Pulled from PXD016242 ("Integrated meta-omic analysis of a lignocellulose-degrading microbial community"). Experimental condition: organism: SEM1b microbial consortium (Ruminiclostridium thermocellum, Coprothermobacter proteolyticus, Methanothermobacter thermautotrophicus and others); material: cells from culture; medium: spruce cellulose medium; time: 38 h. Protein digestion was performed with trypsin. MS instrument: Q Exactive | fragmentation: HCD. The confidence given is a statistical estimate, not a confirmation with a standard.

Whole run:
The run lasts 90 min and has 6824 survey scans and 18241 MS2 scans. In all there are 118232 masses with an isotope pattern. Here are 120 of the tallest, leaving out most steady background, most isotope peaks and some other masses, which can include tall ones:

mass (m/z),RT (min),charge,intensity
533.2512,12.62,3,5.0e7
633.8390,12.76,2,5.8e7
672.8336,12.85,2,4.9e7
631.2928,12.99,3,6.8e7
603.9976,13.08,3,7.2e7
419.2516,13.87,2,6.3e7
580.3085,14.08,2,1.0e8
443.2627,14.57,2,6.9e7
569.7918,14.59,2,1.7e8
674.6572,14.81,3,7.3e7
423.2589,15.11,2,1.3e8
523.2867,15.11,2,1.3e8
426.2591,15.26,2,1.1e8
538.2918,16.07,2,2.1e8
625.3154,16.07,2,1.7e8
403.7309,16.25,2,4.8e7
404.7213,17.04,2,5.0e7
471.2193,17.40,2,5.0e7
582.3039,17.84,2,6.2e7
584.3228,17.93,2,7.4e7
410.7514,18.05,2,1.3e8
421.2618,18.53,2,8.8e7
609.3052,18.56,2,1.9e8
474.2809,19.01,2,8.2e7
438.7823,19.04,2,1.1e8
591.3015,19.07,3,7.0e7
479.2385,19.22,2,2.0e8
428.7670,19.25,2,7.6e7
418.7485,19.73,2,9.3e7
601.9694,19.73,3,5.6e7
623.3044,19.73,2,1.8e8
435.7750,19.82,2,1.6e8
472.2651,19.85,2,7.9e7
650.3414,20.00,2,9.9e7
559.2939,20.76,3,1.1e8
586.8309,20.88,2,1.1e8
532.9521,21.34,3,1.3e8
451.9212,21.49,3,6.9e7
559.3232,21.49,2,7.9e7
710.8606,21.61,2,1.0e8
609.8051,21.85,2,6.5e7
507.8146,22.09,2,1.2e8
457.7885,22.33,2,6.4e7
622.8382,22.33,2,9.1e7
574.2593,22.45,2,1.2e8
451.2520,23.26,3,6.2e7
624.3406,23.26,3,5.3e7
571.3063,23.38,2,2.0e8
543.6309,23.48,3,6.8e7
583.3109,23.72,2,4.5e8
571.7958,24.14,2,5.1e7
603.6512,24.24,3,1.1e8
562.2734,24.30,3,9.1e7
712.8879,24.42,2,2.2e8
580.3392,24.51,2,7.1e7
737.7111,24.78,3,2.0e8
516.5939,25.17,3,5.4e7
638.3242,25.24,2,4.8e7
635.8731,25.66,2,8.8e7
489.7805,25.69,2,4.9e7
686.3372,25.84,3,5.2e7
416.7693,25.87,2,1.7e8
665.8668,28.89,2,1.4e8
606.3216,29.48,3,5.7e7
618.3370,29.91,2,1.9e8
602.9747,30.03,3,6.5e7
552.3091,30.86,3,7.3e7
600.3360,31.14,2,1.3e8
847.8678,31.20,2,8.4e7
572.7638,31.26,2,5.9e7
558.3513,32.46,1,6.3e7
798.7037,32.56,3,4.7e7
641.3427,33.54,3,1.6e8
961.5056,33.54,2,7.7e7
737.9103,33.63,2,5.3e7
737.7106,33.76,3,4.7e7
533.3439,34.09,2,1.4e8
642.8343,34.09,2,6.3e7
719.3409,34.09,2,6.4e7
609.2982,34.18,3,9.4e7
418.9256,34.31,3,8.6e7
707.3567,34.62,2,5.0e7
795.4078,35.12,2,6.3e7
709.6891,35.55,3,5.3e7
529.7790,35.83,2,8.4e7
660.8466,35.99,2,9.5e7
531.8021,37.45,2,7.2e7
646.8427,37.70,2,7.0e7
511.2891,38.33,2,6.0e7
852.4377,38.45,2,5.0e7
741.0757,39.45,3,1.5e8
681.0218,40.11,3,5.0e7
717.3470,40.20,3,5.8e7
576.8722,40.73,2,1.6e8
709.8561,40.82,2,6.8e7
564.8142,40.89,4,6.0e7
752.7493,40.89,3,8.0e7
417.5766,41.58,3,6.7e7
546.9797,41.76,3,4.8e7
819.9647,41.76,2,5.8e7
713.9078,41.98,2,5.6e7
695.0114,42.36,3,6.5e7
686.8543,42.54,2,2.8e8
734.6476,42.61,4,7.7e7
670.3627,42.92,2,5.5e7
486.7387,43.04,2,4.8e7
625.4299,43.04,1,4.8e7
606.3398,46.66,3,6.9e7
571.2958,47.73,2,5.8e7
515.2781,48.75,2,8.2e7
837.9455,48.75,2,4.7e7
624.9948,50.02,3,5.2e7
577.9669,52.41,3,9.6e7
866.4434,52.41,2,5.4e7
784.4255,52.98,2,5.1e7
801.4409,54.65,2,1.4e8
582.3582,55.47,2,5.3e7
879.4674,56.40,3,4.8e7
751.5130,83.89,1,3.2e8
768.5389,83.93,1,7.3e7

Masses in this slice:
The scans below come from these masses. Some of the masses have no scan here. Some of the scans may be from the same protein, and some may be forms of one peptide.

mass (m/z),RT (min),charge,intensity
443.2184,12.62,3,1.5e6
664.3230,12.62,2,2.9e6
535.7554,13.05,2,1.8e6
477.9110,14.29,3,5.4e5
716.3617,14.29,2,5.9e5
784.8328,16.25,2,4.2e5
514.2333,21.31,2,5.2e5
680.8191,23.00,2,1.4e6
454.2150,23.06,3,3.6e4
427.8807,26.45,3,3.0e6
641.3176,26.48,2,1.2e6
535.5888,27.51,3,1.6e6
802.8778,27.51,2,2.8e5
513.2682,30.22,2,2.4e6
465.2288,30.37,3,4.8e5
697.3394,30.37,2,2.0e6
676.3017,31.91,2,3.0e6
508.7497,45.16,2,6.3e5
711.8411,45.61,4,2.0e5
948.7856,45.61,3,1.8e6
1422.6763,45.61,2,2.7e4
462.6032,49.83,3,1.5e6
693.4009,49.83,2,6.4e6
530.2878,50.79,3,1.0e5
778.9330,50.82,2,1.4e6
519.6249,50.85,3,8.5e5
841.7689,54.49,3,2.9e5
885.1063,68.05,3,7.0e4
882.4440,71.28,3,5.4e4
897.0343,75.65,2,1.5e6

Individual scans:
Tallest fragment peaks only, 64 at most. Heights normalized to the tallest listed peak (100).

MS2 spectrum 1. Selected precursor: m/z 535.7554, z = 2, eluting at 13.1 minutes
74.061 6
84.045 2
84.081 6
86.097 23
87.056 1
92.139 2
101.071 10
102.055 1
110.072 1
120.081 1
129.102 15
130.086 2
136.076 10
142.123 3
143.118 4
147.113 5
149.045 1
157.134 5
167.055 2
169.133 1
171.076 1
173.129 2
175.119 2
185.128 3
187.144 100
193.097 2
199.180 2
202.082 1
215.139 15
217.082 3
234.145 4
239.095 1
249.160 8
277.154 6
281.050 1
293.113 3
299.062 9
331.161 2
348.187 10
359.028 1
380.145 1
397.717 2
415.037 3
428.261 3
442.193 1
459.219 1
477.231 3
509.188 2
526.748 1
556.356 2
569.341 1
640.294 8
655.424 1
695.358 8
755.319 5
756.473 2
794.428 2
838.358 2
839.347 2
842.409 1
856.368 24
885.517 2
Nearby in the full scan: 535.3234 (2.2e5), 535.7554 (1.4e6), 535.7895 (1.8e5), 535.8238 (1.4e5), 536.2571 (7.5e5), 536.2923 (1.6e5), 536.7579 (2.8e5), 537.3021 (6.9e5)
ID: TITDYENSK
Certainty: high
Peak labels:
mz,ion
74.061,a1
84.045,E-H2O immonium
84.081,K-NH3 immonium
86.097,L/I immonium
87.056,N immonium
102.055,E immonium
129.102,y1-H2O
130.086,y1-NH3
136.076,Y immonium
147.113,y1
187.144,a2
202.082,int. NS
215.139,b2
217.082,int. TD
234.145,y2
293.113,int. YE
331.161,y3-NH3
348.187,y3
380.145,int. TDY
459.219,y4-H2O
477.231,y4
509.188,int. TDYE
526.748,parent-H2O²⁺
640.294,y5
755.319,y6
838.358,y7-H2O
839.347,y7-NH3
856.368,y7

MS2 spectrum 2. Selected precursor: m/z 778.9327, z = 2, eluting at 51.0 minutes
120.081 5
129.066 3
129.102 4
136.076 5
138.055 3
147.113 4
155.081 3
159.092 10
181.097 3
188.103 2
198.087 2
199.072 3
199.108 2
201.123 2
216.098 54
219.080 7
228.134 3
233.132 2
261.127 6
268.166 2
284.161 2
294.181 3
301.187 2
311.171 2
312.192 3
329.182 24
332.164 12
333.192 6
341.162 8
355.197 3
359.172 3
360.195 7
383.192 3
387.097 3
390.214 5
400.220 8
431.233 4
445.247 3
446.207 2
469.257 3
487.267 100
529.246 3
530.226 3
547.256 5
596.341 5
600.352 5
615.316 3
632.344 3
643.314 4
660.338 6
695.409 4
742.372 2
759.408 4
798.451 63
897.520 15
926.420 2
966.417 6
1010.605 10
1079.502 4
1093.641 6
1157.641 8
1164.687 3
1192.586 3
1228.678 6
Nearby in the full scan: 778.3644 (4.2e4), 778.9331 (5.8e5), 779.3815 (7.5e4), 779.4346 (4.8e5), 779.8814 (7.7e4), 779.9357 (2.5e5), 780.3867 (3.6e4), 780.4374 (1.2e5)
ID: TNLAM[Oxidation]LVPTIPGWK
Certainty: high
Peak labels:
mz,ion
129.102,y1-H2O
147.113,y1
155.081,int. PG
159.092,W immonium
181.097,int. PT-H2O
188.103,a2
198.087,b2-H2O
199.072,b2-NH3
199.108,int. PT
216.098,b2
219.080,int. AM[Oxidation]
228.134,int. NL
233.132,int. M[Oxidation]L-CO
261.127,int. M[Oxidation]L
268.166,int. IPG
294.181,int. PTI-H2O
301.187,a3
311.171,b3-H2O
312.192,int. PTI
329.182,b3
332.164,int. LAM[Oxidation]
333.192,y2
341.162,int. PGW
360.195,int. M[Oxidation]LV
383.192,b4-NH3
390.214,y3
400.220,b4
431.233,int. AM[Oxidation]LV
445.247,int. LAM[Oxidation]L
446.207,int. NLAM[Oxidation]
469.257,y4-H2O
487.267,y4
529.246,b5-H2O
530.226,b5-NH3
547.256,b5
596.341,b6-CH4SO
600.352,y5
632.344,a6
643.314,b6-NH3
660.338,b6
695.409,b7-CH4SO
759.408,b7
798.451,y7
897.520,y8
1010.605,y9
1093.641,y10-CH4SO
1157.641,y10
1228.678,y11

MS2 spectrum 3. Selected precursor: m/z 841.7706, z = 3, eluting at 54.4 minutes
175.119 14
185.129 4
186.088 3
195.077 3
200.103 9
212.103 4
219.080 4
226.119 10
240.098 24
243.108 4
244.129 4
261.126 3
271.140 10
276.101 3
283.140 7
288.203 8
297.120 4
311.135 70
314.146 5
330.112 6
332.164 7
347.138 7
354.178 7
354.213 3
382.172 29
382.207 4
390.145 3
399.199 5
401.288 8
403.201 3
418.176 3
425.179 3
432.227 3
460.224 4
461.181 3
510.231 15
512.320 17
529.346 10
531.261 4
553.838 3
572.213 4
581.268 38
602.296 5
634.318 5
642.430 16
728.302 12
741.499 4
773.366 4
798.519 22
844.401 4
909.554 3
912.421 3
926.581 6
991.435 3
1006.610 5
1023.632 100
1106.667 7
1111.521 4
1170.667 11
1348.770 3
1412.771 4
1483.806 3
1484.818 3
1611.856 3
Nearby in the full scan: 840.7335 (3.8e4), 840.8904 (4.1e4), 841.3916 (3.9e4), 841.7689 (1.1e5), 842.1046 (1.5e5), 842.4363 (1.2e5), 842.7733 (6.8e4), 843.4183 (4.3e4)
ID: no reliable match

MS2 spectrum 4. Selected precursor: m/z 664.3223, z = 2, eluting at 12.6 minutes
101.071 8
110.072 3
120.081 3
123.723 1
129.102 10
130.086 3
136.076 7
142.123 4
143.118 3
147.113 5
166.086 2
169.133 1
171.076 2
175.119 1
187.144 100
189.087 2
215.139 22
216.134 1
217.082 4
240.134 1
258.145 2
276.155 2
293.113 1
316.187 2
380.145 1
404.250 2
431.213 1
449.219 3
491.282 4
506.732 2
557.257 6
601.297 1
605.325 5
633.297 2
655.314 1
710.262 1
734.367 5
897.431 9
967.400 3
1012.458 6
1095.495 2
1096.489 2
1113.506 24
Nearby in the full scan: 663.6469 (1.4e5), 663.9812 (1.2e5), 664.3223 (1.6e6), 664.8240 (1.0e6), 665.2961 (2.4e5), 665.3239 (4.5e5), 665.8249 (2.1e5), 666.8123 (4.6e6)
Against scan 1, this peptide measures about 257.13 Da heavier. The peaks in common include scan 1's b2 and y1. Shifted by that mass: that scan's y2 to 491.282 (y4 here), y3 to 605.325 (y5 here), y4 to 734.367 (y6 here), y5 to 897.431 (y7 here), y6 to 1012.458 (y8 here).
ID: TITDYENSKEK
Certainty: high
Peak labels:
mz,ion
129.102,y1-H2O
130.086,y1-NH3
136.076,Y immonium
147.113,y1
187.144,a2
189.087,int. TD-CO
215.139,b2
216.134,int. SK
217.082,int. TD
258.145,y2-H2O
276.155,y2
293.113,int. YE
316.187,b3
380.145,int. TDY
404.250,y3
431.213,b4
449.219,y7²⁺
491.282,y4
506.732,y8²⁺
557.257,y9²⁺
605.325,y5
655.314,parent-H2O²⁺
734.367,y6
897.431,y7
1012.458,y8
1095.495,y9-H2O
1096.489,y9-NH3
1113.506,y9

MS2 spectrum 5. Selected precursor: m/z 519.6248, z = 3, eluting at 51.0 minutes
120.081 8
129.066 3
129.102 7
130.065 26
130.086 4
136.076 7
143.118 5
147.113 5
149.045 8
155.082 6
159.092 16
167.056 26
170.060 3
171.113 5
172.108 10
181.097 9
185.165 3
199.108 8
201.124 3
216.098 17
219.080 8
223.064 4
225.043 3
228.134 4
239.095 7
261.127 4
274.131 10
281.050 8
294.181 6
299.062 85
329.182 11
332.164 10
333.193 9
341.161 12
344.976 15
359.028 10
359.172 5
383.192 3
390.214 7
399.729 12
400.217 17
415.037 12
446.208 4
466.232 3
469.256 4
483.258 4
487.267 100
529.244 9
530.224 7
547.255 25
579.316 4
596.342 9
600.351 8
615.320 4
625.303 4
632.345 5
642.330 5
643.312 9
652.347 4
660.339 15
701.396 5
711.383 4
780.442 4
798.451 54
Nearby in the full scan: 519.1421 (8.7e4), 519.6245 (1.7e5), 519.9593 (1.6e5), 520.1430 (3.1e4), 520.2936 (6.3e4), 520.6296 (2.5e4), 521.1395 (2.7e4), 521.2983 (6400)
The same neutral mass as scan 2, in a different charge state and at about the same time. Recurring here: scan 2's b5, b6, y1, y2, y3, y4, y5 and y7.
ID: TNLAM[Oxidation]LVPTIPGWK
Certainty: high
Peak labels:
mz,ion
129.102,y1-H2O
130.086,y1-NH3
147.113,y1
155.082,int. PG
159.092,W immonium
171.113,int. PT-CO
181.097,int. PT-H2O
199.108,int. PT
216.098,b2
219.080,int. AM[Oxidation]
228.134,int. NL
261.127,int. M[Oxidation]L
329.182,b3
332.164,int. LAM[Oxidation]
333.193,y2
341.161,int. PGW
383.192,b4-NH3
390.214,y3
399.729,y7²⁺
400.217,b4
446.208,int. NLAM[Oxidation]
469.256,y4-H2O
483.258,b5-CH4SO
487.267,y4
529.244,b5-H2O
530.224,b5-NH3
547.255,b5
596.342,b6-CH4SO
600.351,y5
632.345,a6
642.330,b6-H2O
643.312,b6-NH3
652.347,int. PTIPGW
660.339,b6
701.396,y6
780.442,y7-H2O
798.451,y7

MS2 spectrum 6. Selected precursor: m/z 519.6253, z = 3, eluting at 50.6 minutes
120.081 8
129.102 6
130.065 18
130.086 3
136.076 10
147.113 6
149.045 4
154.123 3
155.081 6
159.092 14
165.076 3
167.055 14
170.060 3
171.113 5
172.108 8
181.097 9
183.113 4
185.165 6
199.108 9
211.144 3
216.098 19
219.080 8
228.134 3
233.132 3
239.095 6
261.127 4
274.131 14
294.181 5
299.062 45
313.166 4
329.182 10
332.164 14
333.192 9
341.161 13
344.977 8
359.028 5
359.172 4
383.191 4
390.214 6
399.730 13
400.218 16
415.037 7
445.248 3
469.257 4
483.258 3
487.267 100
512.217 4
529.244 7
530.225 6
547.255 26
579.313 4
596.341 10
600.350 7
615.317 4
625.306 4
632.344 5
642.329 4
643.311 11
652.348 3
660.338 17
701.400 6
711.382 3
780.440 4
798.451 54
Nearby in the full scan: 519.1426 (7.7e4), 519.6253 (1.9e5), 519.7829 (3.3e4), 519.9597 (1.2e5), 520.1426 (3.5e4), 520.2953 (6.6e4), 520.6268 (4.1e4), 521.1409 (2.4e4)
Same precursor as scan 5 and at about the same time. Shared peaks include that scan's y1, y2, y3, y4, y5, y6, y7 and y7²⁺.
ID: TNLAM[Oxidation]LVPTIPGWK
Certainty: high
Peak labels:
mz,ion
129.102,y1-H2O
130.086,y1-NH3
147.113,y1
155.081,int. PG
159.092,W immonium
171.113,int. PT-CO
181.097,int. PT-H2O
199.108,int. PT
211.144,int. IP
216.098,b2
219.080,int. AM[Oxidation]
228.134,int. NL
233.132,int. M[Oxidation]L-CO
261.127,int. M[Oxidation]L
329.182,b3
332.164,int. LAM[Oxidation]
333.192,y2
341.161,int. PGW
383.191,b4-NH3
390.214,y3
399.730,y7²⁺
400.218,b4
445.248,int. LAM[Oxidation]L
469.257,y4-H2O
483.258,b5-CH4SO
487.267,y4
529.244,b5-H2O
530.225,b5-NH3
547.255,b5
596.341,b6-CH4SO
600.350,y5
632.344,a6
642.329,b6-H2O
643.311,b6-NH3
652.348,int. PTIPGW
660.338,b6
701.400,y6
780.440,y7-H2O
798.451,y7

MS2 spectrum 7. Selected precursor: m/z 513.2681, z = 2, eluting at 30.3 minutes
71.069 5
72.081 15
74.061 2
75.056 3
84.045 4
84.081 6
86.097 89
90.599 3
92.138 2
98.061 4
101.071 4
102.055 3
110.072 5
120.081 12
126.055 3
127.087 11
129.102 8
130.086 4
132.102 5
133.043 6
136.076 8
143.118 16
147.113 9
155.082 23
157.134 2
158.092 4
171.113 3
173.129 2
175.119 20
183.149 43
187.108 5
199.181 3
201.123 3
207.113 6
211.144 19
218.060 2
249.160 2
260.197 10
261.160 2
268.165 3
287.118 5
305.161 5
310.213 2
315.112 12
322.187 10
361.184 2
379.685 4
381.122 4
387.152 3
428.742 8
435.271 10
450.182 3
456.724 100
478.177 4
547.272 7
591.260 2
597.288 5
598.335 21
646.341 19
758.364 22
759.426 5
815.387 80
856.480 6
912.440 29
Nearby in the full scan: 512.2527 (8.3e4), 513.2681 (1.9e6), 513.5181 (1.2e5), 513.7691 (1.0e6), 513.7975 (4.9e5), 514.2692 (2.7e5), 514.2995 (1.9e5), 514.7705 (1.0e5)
ID: LPGC[Carbamidomethyl]YLFR
Certainty: high
Peak labels:
mz,ion
86.097,L/I immonium
120.081,F immonium
127.087,int. PG-CO
133.043,C(cam) immonium
136.076,Y immonium
155.082,int. PG
158.092,y1-NH3
175.119,y1
183.149,a2
211.144,b2
218.060,int. GC[Carbamidomethyl]
261.160,int. LF
268.165,b3
305.161,y2-NH3
315.112,int. PGC[Carbamidomethyl]
322.187,y2
379.685,y5²⁺
381.122,int. GC[Carbamidomethyl]Y
435.271,y3
456.724,y7²⁺
478.177,int. PGC[Carbamidomethyl]Y
591.260,b5
598.335,y4
758.364,y5
815.387,y6
912.440,y7

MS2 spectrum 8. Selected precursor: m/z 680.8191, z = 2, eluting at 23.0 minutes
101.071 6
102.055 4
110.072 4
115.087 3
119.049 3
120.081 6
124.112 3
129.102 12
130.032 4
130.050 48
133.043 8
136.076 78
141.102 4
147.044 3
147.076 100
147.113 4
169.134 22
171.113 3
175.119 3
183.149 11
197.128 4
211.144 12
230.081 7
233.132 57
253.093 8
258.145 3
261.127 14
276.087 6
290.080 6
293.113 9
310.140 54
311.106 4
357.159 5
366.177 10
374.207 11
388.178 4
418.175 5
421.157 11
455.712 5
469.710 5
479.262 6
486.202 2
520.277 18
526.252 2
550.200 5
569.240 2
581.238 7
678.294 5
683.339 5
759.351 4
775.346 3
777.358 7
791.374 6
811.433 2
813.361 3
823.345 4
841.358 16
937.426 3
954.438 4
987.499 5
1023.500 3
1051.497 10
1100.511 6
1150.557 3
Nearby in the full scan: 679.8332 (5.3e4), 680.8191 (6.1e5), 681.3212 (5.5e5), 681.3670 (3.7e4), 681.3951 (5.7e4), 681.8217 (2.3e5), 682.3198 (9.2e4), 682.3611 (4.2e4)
ID: M[Oxidation]LC[Carbamidomethyl]EKYPLYQ
Certainty: high
Peak labels:
mz,ion
101.071,Q immonium
102.055,E immonium
130.050,y1-NH3
133.043,C(cam) immonium
136.076,Y immonium
147.076,y1
183.149,int. PL-CO
197.128,b2-CH4SO
211.144,int. PL
233.132,a2
258.145,int. EK
261.127,b2
290.080,int. C[Carbamidomethyl]E
293.113,y2-NH3
310.140,y2
357.159,b3-CH4SO
374.207,int. YPL
418.175,int. C[Carbamidomethyl]EK
421.157,b3
469.710,b7²⁺
486.202,b4-CH4SO
520.277,y4
526.252,b8²⁺
550.200,b4
581.238,int. C[Carbamidomethyl]EKY
678.294,b5
683.339,y5
777.358,b6-CH4SO
811.433,y6
813.361,a6
823.345,b6-H2O
841.358,b6
987.499,b8-CH4SO
1023.500,a8
1051.497,b8
1100.511,y8
1150.557,b9-CH4SO

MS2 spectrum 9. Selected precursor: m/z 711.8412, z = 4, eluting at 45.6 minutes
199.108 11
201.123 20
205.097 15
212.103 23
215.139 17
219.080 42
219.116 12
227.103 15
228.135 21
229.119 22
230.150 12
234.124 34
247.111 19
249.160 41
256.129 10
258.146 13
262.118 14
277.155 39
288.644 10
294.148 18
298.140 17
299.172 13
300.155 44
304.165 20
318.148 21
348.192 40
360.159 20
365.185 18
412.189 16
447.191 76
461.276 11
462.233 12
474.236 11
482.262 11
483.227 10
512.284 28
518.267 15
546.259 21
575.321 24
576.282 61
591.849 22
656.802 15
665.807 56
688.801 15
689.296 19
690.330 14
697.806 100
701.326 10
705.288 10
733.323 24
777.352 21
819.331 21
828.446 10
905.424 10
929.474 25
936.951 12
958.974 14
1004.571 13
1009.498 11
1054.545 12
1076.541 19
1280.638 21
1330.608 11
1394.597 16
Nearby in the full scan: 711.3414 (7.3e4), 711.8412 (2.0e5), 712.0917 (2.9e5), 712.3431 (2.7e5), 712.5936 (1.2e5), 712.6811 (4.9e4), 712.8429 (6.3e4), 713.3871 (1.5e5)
ID: LYAINPEAGFFGVAPGTSM[Oxidation]QSNPNAM[Oxidation]K
Certainty: high
Peak labels:
mz,ion
228.135,int. GVA
230.150,y2-CH4SO
249.160,a2
256.129,int. PGT
277.155,b2
288.644,y5²⁺
294.148,y2
298.140,int. PEA
299.172,int. AIN
304.165,int. FGV
348.192,b3
365.185,y3
461.276,b4
462.233,int. YAIN
512.284,y5-CH4SO
575.321,b5
576.282,y5
665.807,y13-CH4SO²⁺
688.801,y13-H2O²⁺
689.296,y13-NH3²⁺
690.330,y6
697.806,y13²⁺
701.326,y14-CH4SO²⁺
733.323,y14²⁺
777.352,y7
905.424,y8
929.474,b9
1076.541,b10
1280.638,b12
1330.608,y13-CH4SO
1394.597,y13

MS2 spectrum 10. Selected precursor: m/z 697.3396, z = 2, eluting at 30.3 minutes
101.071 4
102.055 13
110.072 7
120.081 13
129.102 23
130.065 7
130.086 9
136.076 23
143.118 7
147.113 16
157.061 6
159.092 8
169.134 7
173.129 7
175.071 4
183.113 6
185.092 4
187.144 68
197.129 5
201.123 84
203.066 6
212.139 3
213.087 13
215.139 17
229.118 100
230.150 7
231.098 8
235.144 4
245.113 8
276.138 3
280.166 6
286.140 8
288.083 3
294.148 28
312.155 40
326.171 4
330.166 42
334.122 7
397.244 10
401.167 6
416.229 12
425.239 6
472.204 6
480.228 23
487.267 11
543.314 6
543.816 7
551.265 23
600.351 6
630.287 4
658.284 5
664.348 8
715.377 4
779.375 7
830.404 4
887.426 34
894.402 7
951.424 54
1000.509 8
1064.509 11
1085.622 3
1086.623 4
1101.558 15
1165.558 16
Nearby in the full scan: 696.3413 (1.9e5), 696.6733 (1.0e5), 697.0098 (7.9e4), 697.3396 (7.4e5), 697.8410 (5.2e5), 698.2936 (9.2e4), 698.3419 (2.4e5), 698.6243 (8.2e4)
ID: VETIGDDIAWM[Oxidation]K
Certainty: high
Peak labels:
mz,ion
102.055,E immonium
129.102,y1-H2O
130.086,y1-NH3
147.113,y1
159.092,W immonium
187.144,int. TI-CO
197.129,int. TI-H2O
201.123,a2
213.087,int. ET-H2O
215.139,int. TI
229.118,b2
230.150,y2-CH4SO
231.098,int. ET
276.138,y2-H2O
286.140,int. IGD
288.083,int. GDD
294.148,y2
312.155,b3-H2O
330.166,b3
334.122,int. WM[Oxidation]
401.167,int. IGDD
416.229,y3-CH4SO
425.239,b4-H2O
480.228,y3
487.267,y4-CH4SO
551.265,y4
600.351,y5-CH4SO
664.348,y5
715.377,y6-CH4SO
779.375,y6
830.404,y7-CH4SO
887.426,y8-CH4SO
894.402,y7
951.424,y8
1000.509,y9-CH4SO
1064.509,y9
1101.558,y10-CH4SO
1165.558,y10

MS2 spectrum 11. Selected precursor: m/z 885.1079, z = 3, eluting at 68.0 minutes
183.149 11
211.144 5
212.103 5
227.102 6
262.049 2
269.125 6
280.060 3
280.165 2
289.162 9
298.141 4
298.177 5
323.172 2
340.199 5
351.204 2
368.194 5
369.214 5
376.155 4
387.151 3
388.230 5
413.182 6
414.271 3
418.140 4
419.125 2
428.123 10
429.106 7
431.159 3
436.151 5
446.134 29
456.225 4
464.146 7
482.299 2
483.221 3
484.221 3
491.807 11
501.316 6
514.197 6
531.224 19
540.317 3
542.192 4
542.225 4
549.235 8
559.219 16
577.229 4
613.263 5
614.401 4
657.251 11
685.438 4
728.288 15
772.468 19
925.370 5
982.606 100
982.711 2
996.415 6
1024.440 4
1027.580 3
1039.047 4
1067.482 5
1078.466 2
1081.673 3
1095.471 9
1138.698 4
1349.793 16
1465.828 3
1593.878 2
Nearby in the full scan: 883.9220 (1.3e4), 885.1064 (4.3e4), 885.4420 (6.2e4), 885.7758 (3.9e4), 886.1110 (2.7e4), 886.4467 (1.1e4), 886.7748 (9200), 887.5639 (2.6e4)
ID: QC[Trioxidation]PSIAPEWEDPNGVPISAILVGGR
Certainty: fairly high
Peak labels:
mz,ion
183.149,int. PI-CO
211.144,int. PI
212.103,int. PN
227.102,int. PE
262.049,b2-H2O
269.125,int. PNG
280.060,b2
280.165,int. PSI-H2O
289.162,y3
298.141,int. APE
298.177,int. PSI
368.194,int. PNGV
369.214,int. PSIA
388.230,y4
413.182,int. PEW
431.159,int. WED
436.151,a4
446.134,b4-H2O
464.146,b4
482.299,int. PISAI
484.221,int. APEW
491.807,y10²⁺
501.316,y5
542.225,int. PEWE
549.235,a5
559.219,b5-H2O
577.229,b5
614.401,y6
657.251,int. PEWED
685.438,y7
728.288,b7-NH3
772.468,y8
982.606,y10
1039.047,y20²⁺
1081.673,y11
1138.698,y12
1349.793,y14
1593.878,y16

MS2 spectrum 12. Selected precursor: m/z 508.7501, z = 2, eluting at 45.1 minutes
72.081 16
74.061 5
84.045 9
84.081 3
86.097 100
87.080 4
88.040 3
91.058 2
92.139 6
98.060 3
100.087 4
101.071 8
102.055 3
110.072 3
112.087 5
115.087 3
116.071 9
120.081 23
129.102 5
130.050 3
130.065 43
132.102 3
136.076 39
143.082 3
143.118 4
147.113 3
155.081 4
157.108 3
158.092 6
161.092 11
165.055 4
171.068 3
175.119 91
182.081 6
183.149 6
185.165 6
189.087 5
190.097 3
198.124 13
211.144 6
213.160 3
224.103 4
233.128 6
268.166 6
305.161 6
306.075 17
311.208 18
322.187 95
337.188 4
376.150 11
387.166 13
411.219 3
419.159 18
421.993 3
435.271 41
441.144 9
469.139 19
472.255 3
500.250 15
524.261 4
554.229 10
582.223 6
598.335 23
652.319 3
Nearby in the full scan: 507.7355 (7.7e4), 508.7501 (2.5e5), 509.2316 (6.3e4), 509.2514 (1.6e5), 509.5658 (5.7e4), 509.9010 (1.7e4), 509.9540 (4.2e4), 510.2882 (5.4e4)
Relative to scan 7, the neutral mass is about 9.04 Da lighter. Recurring here: scan 7's b2, b3, y1, y2, y3 and y4. Moved by the same mass: that scan's b5 to 582.223.
ID: LPGC[Trioxidation]YLFR
Certainty: fairly high
Peak labels:
mz,ion
86.097,L/I immonium
112.087,R-NH3 immonium
120.081,F immonium
136.076,Y immonium
155.081,int. PG
157.108,y1-H2O
158.092,y1-NH3
175.119,y1
183.149,a2
211.144,b2
268.166,b3
305.161,y2-NH3
306.075,int. PGC[Trioxidation]
322.187,y2
419.159,b4
435.271,y3
469.139,int. PGC[Trioxidation]Y
554.229,a5
582.223,b5
598.335,y4

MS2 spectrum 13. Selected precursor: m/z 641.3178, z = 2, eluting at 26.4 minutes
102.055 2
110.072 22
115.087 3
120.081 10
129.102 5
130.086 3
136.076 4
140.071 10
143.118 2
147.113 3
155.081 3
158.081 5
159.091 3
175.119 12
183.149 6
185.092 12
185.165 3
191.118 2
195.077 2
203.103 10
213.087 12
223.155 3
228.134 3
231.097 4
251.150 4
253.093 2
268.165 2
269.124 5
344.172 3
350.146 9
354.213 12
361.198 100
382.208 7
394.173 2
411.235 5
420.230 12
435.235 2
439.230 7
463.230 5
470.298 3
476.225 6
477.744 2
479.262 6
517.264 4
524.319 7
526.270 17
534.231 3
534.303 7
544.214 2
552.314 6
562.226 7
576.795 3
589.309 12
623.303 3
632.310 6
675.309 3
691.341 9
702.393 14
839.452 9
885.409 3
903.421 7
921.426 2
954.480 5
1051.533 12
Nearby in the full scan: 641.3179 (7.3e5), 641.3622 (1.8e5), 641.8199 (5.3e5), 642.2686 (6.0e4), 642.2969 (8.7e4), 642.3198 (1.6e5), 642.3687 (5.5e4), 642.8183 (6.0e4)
ID: ETPN[Deamidated]HLIDWR
Certainty: high
Peak labels:
mz,ion
102.055,a1
110.072,H immonium
159.091,W immonium
175.119,y1
203.103,a2
213.087,b2-H2O
223.155,int. HL-CO
231.097,b2
251.150,int. HL
253.093,int. N[Deamidated]H
344.172,y2-NH3
350.146,int. PN[Deamidated]H
361.198,y2
420.230,y6²⁺
463.230,int. PN[Deamidated]HL
476.225,y3
477.744,y7²⁺
479.262,int. N[Deamidated]HLI
517.264,y8-H2O²⁺
526.270,y8²⁺
562.226,b5-H2O
576.795,y9²⁺
589.309,y4
632.310,parent-H2O²⁺
675.309,b6-H2O
691.341,int. PN[Deamidated]HLID
702.393,y5
839.452,y6
903.421,b8-H2O
921.426,b8
954.480,y7
1051.533,y8

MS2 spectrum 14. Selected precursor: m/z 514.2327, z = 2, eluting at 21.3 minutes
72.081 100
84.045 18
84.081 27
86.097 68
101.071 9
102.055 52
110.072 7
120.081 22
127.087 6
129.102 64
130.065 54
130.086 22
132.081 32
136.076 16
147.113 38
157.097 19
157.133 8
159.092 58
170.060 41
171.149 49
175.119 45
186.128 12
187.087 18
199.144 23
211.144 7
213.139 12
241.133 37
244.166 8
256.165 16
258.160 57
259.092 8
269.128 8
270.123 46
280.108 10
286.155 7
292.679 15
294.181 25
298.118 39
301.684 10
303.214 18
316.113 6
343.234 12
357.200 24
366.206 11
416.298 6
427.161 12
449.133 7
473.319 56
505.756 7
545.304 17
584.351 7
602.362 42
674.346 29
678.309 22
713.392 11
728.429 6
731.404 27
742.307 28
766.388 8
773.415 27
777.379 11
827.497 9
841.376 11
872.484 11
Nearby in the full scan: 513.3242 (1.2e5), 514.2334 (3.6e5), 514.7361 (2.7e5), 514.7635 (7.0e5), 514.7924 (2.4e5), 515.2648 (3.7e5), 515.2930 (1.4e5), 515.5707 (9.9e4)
ID: WVADM[Oxidation]DFK
Certainty: medium
Peak labels:
mz,ion
72.081,V immonium
84.081,K-NH3 immonium
120.081,F immonium
129.102,y1-H2O
130.086,y1-NH3
147.113,y1
159.092,W immonium
258.160,a2
286.155,b2
294.181,y2
449.133,int. ADM[Oxidation]D
678.309,y6-CH4SO
742.307,y6
777.379,y7-CH4SO
841.376,y7

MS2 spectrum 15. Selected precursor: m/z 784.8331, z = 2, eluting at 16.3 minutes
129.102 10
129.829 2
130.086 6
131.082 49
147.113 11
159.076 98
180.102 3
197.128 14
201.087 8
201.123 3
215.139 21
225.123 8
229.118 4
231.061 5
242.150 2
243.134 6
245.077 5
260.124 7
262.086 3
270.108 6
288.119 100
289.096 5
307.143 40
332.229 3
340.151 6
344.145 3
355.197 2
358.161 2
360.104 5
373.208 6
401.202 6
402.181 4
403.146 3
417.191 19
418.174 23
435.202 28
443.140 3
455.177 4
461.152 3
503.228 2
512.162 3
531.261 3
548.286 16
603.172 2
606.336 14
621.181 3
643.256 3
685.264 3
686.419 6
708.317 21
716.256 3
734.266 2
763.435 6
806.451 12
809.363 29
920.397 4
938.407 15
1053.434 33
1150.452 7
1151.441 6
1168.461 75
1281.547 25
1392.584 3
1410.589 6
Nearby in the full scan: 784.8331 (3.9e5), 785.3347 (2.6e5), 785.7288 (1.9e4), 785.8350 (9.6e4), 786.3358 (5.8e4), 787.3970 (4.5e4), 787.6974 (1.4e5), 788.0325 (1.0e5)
ID: SAEIDDETC[Carbamidomethyl]IQC[Carbamidomethyl]K
Certainty: high
Peak labels:
mz,ion
129.102,y1-H2O
130.086,y1-NH3
131.082,a2
147.113,y1
159.076,b2
201.087,int. AE
201.123,int. ID-CO
215.139,int. EI-CO
225.123,int. EI-H2O
229.118,int. ID
231.061,int. DD
242.150,int. IQ
243.134,int. EI
245.077,int. DE
260.124,a3
262.086,int. TC[Carbamidomethyl]
270.108,b3-H2O
288.119,b3
289.096,int. QC[Carbamidomethyl]
307.143,y2
340.151,int. EID-H2O
344.145,int. IDD
358.161,int. EID
360.104,int. DDE
373.208,a4
401.202,b4
402.181,int. C[Carbamidomethyl]IQ
417.191,y3-H2O
418.174,y3-NH3
435.202,y3
461.152,int. DDET
503.228,int. TC[Carbamidomethyl]IQ
531.261,y4-NH3
548.286,y4
708.317,y5
809.363,y6
920.397,y7-H2O
938.407,y7
1053.434,y8
1150.452,y9-H2O
1151.441,y9-NH3
1168.461,y9
1281.547,y10
1392.584,y11-H2O
1410.589,y11

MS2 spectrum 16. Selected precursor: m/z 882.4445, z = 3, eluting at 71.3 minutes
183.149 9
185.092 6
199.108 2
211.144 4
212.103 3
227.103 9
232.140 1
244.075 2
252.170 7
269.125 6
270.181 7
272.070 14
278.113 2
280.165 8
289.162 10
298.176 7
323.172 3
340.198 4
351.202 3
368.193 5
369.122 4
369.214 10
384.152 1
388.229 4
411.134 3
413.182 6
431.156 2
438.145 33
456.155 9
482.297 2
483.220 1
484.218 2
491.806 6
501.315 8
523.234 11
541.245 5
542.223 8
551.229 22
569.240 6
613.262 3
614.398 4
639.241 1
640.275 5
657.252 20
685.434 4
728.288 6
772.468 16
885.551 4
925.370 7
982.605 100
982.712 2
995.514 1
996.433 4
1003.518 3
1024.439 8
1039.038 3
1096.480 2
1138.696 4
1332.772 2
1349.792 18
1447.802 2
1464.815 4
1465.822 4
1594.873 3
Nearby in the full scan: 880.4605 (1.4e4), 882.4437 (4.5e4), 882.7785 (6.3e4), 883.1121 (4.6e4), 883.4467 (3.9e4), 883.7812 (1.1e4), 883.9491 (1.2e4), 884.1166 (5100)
Against scan 11, this peptide measures about 7.99 Da lighter. The peaks in common include that scan's y6, y7, y8, y10, y10²⁺, y12, y14 and y20²⁺. Moved by the same mass: scan 11's b2 to 272.070, b4 to 456.155, b5 to 569.240.
ID: [Gln->pyro-Glu]-QC[Carbamidomethyl]PSIAPEWEDPNGVPISAILVGGR
Certainty: high
Peak labels:
mz,ion
183.149,int. PI-CO
185.092,int. PS
199.108,int. PE-CO
211.144,int. PI
212.103,int. PN
227.103,int. PE
232.140,y2
244.075,a2
269.125,int. PNG
270.181,int. LVG
272.070,b2
280.165,int. PSI-H2O
289.162,y3
298.176,int. PSI
368.193,int. PNGV
369.122,b3
369.214,int. PSIA
384.152,int. DPNG
388.229,y4
413.182,int. PEW
431.156,int. WED
438.145,b4-H2O
456.155,b4
482.297,int. PISAI
484.218,int. APEW
491.806,y10²⁺
501.315,y5
541.245,a5
542.223,int. PEWE
551.229,b5-H2O
569.240,b5
614.398,y6
640.275,b6
657.252,int. PEWED
685.434,y7
772.468,y8
885.551,y9
982.605,y10
1003.518,y19²⁺
1039.038,y20²⁺
1138.696,y12
1332.772,y14-NH3
1349.792,y14
1447.802,y15-NH3
1464.815,y15
1465.822,y15 M+1

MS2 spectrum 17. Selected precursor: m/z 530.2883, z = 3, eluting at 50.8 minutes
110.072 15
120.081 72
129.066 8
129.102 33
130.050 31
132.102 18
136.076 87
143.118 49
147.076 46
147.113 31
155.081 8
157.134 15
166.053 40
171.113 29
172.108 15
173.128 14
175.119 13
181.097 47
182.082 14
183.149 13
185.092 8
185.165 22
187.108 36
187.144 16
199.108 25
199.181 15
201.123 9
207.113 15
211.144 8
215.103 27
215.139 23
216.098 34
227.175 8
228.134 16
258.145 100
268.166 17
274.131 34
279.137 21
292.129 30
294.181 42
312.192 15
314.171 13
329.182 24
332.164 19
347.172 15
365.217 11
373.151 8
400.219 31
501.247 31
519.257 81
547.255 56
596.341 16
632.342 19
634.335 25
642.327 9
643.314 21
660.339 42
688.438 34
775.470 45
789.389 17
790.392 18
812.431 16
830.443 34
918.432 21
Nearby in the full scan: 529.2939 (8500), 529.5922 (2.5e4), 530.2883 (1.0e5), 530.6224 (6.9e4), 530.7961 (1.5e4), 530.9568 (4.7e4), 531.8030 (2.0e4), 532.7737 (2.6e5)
Against scan 6, this peptide measures about 31.99 Da heavier. The peaks in common include that scan's b2, b3, b4, b5, b6 and y1. Moved by the same mass: scan 6's y4 to 519.257, y5 to 632.342, y7 to 830.443.
ID: TNLAM[Oxidation]LVPTIPGW[Dioxidation]K
Certainty: fairly high
Peak labels:
mz,ion
129.102,y1-H2O
147.113,y1
216.098,b2
268.166,int. IPG
294.181,int. PTI-H2O
312.192,int. PTI
329.182,b3
332.164,int. LAM[Oxidation]
347.172,y2-H2O
373.151,int. PGW[Dioxidation]
400.219,b4
501.247,y4-H2O
519.257,y4
547.255,b5
596.341,b6-CH4SO
632.342,y5
642.327,b6-H2O
643.314,b6-NH3
660.339,b6
812.431,y7-H2O
830.443,y7

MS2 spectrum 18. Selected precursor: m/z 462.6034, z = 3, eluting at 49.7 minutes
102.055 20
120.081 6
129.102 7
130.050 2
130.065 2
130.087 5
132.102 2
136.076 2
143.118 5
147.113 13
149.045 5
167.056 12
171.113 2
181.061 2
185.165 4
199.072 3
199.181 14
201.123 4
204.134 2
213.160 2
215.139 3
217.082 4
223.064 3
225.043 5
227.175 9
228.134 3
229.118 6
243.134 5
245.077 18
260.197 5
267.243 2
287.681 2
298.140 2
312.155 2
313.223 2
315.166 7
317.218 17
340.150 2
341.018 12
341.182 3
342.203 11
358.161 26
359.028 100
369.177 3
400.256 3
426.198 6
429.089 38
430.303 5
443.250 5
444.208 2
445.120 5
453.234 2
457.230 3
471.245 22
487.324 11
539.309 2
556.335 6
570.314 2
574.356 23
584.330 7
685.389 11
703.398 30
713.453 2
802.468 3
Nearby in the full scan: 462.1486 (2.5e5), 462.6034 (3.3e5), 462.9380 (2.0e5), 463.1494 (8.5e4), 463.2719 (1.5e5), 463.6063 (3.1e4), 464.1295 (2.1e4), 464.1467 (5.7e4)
ID: LLN[Deamidated]ELVESGLGIK
Certainty: high
Peak labels:
mz,ion
102.055,E immonium
129.102,y1-H2O
130.087,y1-NH3
147.113,y1
199.181,a2
227.175,b2
228.134,int. GLG
260.197,y2
287.681,y6²⁺
315.166,int. SGLG
317.218,y3
340.150,int. LN[Deamidated]E-H2O
342.203,b3
358.161,int. LN[Deamidated]E
430.303,y4
443.250,a4
453.234,b4-H2O
457.230,int. N[Deamidated]ELV
471.245,b4
487.324,y5
556.335,a5
574.356,y6
584.330,b5
685.389,y7-H2O
703.398,y7
802.468,y8

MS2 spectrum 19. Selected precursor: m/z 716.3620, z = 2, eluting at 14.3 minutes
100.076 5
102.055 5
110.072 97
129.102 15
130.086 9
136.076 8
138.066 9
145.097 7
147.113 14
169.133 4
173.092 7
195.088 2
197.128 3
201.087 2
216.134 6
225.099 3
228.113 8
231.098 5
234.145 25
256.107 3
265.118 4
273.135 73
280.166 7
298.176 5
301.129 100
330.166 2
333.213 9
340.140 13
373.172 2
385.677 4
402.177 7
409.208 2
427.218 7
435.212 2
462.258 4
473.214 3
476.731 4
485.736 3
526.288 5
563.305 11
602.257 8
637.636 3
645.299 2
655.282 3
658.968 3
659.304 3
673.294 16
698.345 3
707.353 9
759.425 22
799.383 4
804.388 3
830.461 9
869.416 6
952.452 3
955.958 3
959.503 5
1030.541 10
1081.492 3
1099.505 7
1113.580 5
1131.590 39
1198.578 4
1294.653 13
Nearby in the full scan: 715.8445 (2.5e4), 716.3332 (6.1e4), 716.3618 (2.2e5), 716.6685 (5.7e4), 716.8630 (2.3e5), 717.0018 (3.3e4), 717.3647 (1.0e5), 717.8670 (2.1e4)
ID: HYTAEAPVTEVSK
Certainty: high
Peak labels:
mz,ion
102.055,E immonium
110.072,H immonium
129.102,y1-H2O
130.086,y1-NH3
136.076,Y immonium
145.097,int. TA-CO
147.113,y1
169.133,int. PV-CO
173.092,int. TA
197.128,int. PV
201.087,int. AE
216.134,y2-H2O
231.098,int. TE
234.145,y2
265.118,int. YT
273.135,a2
280.166,int. PVT-H2O
298.176,int. PVT
301.129,b2
330.166,int. VTE
333.213,y3
373.172,int. TAEA
385.677,b7²⁺
402.177,b3
427.218,int. PVTE
435.212,b8²⁺
462.258,y4
473.214,b4
476.731,b9-H2O²⁺
485.736,b9²⁺
526.288,int. PVTEV
563.305,y5
602.257,b5
645.299,a6
655.282,b6-H2O
673.294,b6
707.353,parent-H2O²⁺
759.425,y7
830.461,y8
869.416,b8
952.452,b9-H2O
959.503,y9
1030.541,y10
1081.492,b10-H2O
1099.505,b10
1113.580,y11-H2O
1131.590,y11
1198.578,b11
1294.653,y12

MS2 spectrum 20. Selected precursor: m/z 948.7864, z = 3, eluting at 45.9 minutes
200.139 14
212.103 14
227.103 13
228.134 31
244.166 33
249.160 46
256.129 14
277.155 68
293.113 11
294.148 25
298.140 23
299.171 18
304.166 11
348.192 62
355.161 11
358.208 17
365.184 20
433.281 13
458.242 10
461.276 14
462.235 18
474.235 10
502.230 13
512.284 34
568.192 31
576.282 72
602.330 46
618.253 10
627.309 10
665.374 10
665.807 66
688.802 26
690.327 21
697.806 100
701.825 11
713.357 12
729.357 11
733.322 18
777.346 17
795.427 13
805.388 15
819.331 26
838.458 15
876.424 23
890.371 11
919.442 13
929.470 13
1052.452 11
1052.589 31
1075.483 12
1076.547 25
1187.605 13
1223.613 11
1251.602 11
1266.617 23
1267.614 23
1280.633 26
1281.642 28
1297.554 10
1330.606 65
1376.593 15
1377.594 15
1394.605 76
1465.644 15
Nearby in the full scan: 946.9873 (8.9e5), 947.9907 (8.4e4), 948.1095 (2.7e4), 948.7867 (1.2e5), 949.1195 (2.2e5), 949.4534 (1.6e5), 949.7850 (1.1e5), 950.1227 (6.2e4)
The same neutral mass as scan 9, in a different charge state and at about the same time. Recurring here: scan 9's b12, y2, y3, y5, y6, y13, y13²⁺ and y14²⁺.
ID: LYAINPEAGFFGVAPGTSM[Oxidation]QSNPNAM[Oxidation]K
Certainty: high
Peak labels:
mz,ion
200.139,int. IN-CO
212.103,int. NP
227.103,int. PE
228.134,int. IN
249.160,a2
256.129,int. PGT
277.155,b2
294.148,y2
298.140,int. PEA
299.171,int. AIN
304.166,int. FGV
348.192,b3
355.161,int. PEAG
365.184,y3
433.281,a4
461.276,b4
462.235,int. YAIN
502.230,int. PEAGF
512.284,y5-CH4SO
576.282,y5
618.253,int. PGTSM[Oxidation]Q
665.807,y13-CH4SO²⁺
688.802,y13-H2O²⁺
690.327,y6
697.806,y13²⁺
713.357,y7-CH4SO
733.322,y14²⁺
929.470,b9
1052.452,y9
1075.483,y10-CH4SO
1076.547,b10
1223.613,b11
1280.633,b12
1281.642,b12 M+1
1297.554,y12
1330.606,y13-CH4SO
1376.593,y13-H2O
1377.594,y13-H2O M+1
1394.605,y13
1465.644,y14

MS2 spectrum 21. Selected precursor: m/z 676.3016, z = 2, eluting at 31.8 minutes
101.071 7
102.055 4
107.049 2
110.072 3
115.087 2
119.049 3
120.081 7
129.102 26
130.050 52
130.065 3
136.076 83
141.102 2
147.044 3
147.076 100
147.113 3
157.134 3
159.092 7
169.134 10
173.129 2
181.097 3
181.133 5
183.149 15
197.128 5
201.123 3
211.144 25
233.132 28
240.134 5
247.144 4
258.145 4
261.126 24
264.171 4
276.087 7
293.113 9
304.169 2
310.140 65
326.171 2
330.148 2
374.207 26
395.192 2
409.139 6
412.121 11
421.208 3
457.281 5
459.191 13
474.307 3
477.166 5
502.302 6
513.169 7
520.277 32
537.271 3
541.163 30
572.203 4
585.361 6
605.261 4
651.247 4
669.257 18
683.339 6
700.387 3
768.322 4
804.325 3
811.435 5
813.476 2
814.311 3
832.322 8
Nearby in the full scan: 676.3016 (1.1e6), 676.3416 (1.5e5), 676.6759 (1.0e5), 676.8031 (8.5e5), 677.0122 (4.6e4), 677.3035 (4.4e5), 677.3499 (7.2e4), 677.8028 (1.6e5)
Relative to scan 8, this peptide measures about 9.04 Da lighter. Recurring here: that scan's b2, y1, y2, y4, y5 and y6. Shifted by that mass: scan 8's b3 to 412.121, b4 to 541.163, b5 to 669.257, b6 to 832.322.
ID: M[Oxidation]LC[Trioxidation]EKYPLYQ
Certainty: fairly high
Peak labels:
mz,ion
101.071,Q immonium
102.055,E immonium
130.050,y1-NH3
136.076,Y immonium
147.076,y1
183.149,int. PL-CO
197.128,b2-CH4SO
211.144,int. PL
233.132,a2
240.134,int. EK-H2O
258.145,int. EK
261.126,b2
293.113,y2-NH3
310.140,y2
374.207,int. YPL
409.139,int. C[Trioxidation]EK
412.121,b3
421.208,int. EKY
477.166,b4-CH4SO
502.302,int. KYPL
513.169,a4
520.277,y4
537.271,int. YPLY
541.163,b4
572.203,int. C[Trioxidation]EKY
605.261,b5-CH4SO
651.247,b5-H2O
669.257,b5
683.339,y5
768.322,b6-CH4SO
804.325,a6
811.435,y6
814.311,b6-H2O
832.322,b6

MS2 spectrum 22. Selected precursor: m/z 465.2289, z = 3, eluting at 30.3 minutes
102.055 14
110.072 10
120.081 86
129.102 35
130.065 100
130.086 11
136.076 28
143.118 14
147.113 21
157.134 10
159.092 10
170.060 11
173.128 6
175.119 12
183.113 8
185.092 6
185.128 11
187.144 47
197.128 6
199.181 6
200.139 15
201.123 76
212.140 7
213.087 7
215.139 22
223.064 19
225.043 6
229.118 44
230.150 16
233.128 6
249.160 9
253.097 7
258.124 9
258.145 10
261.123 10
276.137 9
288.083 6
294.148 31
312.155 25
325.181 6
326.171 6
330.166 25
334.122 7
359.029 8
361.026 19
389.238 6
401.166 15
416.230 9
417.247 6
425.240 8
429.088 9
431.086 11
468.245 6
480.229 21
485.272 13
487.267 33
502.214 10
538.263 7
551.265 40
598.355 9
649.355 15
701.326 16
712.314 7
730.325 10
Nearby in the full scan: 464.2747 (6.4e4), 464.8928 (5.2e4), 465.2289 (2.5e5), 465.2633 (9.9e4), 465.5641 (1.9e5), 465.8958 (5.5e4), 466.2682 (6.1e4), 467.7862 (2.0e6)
Same neutral mass as scan 10, at another charge and at about the same time. Shared peaks include scan 10's b2, b3, y1, y2, y3 and y4.
ID: VETIGDDIAWM[Oxidation]K
Certainty: high
Peak labels:
mz,ion
102.055,E immonium
129.102,y1-H2O
130.086,y1-NH3
147.113,y1
159.092,W immonium
201.123,a2
229.118,b2
230.150,y2-CH4SO
276.137,y4²⁺
288.083,int. GDD
294.148,y2
312.155,b3-H2O
330.166,b3
401.166,int. IGDD
416.230,y3-CH4SO
425.240,b4-H2O
480.229,y3
487.267,y4-CH4SO
551.265,y4
712.314,b7-H2O
730.325,b7

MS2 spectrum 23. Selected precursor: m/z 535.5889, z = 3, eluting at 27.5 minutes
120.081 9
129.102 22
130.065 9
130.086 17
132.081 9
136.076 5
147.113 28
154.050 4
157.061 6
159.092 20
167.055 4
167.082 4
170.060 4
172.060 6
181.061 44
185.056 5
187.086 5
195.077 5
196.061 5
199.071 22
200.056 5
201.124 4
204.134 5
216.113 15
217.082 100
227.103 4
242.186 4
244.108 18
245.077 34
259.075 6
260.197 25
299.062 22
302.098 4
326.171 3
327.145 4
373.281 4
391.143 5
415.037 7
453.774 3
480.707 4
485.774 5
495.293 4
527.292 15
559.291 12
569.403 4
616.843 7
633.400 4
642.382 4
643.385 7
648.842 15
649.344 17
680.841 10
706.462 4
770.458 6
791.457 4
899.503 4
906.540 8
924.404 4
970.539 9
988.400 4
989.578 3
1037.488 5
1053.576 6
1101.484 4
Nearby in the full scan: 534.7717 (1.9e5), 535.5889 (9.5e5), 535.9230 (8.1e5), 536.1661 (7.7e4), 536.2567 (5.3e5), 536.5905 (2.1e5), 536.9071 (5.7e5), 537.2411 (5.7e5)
ID: DEGWM[Oxidation]AEHM[Oxidation]LILK
Certainty: high
Peak labels:
mz,ion
129.102,y1-H2O
130.086,y1-NH3
147.113,y1
159.092,W immonium
216.113,int. GW-CO
217.082,a2
242.186,y2-H2O
244.108,int. GW
245.077,b2
260.197,y2
302.098,b3
373.281,y3
391.143,int. GWM[Oxidation]
453.774,y8-CH4SO²⁺
485.774,y8²⁺
527.292,y9-CH4SO²⁺
559.291,y9²⁺
569.403,y5-CH4SO
633.400,y5
648.842,y11-CH4SO²⁺
649.344,y11-CH4SO²⁺ M+1
680.841,y11²⁺
706.462,y6-CH4SO
770.458,y6
899.503,y7
906.540,y8-CH4SO
970.539,y8
1053.576,y9-CH4SO

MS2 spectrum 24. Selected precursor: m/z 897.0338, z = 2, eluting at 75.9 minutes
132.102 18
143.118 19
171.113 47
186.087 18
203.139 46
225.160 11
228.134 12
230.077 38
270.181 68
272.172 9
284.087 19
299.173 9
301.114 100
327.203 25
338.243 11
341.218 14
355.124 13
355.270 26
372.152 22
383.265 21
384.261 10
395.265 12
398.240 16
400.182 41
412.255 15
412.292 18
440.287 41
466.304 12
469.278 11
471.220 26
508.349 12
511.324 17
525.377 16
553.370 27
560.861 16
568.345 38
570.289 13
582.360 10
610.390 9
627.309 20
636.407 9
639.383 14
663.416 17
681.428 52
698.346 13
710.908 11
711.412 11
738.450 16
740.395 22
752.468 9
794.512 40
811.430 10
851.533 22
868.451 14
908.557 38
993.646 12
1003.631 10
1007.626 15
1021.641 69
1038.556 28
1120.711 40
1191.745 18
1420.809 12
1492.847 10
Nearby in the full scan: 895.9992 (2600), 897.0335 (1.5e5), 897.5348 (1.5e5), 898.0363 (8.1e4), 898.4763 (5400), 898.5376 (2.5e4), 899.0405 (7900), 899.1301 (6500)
ID: none found

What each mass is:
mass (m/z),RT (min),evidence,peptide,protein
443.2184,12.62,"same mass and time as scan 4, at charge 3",TITDYENSKEK,glyA
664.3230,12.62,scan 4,TITDYENSKEK,glyA
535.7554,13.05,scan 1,TITDYENSK,glyA
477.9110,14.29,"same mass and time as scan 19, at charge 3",HYTAEAPVTEVSK,Extracellular ligand-binding receptor (U4QJA4)
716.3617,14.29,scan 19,HYTAEAPVTEVSK,Extracellular ligand-binding receptor (U4QJA4)
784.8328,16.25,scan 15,SAEIDDETC[Carbamidomethyl]IQC[Carbamidomethyl]K,fwdF
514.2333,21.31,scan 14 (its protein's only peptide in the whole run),WVADM[Oxidation]DFK (uncertain),"cysteine-S-conjugate beta-lyase (A3DJ70), if the peptide is right (rests on one peptide)"
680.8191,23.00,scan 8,M[Oxidation]LC[Carbamidomethyl]EKYPLYQ,glyA
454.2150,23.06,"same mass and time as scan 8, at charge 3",M[Oxidation]LC[Carbamidomethyl]EKYPLYQ,glyA
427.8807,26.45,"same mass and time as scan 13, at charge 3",ETPN[Deamidated]HLIDWR,pckG
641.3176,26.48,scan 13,ETPN[Deamidated]HLIDWR,pckG
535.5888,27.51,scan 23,DEGWM[Oxidation]AEHM[Oxidation]LILK,pckG
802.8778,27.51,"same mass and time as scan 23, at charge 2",DEGWM[Oxidation]AEHM[Oxidation]LILK,pckG
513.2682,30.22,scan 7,LPGC[Carbamidomethyl]YLFR,pckG
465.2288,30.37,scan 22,VETIGDDIAWM[Oxidation]K,pckG
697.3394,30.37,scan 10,VETIGDDIAWM[Oxidation]K,pckG
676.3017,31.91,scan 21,M[Oxidation]LC[Trioxidation]EKYPLYQ,glyA
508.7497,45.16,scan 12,LPGC[Trioxidation]YLFR,pckG
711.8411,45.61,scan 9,LYAINPEAGFFGVAPGTSM[Oxidation]QSNPNAM[Oxidation]K,pckG
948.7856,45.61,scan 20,LYAINPEAGFFGVAPGTSM[Oxidation]QSNPNAM[Oxidation]K,pckG
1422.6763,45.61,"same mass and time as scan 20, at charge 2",LYAINPEAGFFGVAPGTSM[Oxidation]QSNPNAM[Oxidation]K,pckG
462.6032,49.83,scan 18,LLN[Deamidated]ELVESGLGIK,pckG
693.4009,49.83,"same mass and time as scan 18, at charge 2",LLN[Deamidated]ELVESGLGIK,pckG
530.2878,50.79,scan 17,TNLAM[Oxidation]LVPTIPGW[Dioxidation]K,pckG
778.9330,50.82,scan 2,TNLAM[Oxidation]LVPTIPGWK,pckG
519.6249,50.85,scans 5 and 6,TNLAM[Oxidation]LVPTIPGWK,pckG
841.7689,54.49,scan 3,unknown,-
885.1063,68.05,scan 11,QC[Trioxidation]PSIAPEWEDPNGVPISAILVGGR,pckG
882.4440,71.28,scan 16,[Gln->pyro-Glu]-QC[Carbamidomethyl]PSIAPEWEDPNGVPISAILVGGR,pckG
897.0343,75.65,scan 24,unknown,-

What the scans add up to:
- Scans 1, 4, 8 and 21: 3 peptides of Serine hydroxymethyltransferase (glyA, A3DEB1, Acetivibrio thermocellus). These scans cover residues 386-396 and 403-412 of its 412 residues.
- Scans 2, 5, 6, 7, 9, 10, 11, 12, 13, 16, 17, 18, 20, 22 and 23: 8 peptides of Phosphoenolpyruvate carboxykinase [GTP] (pckG, L7VR03, Thermoclostridium stercorarium). These scans cover residues 41-53, 59-66, 237-249, 271-296, 303-329, 356-365 and 390-414 of its 603 residues.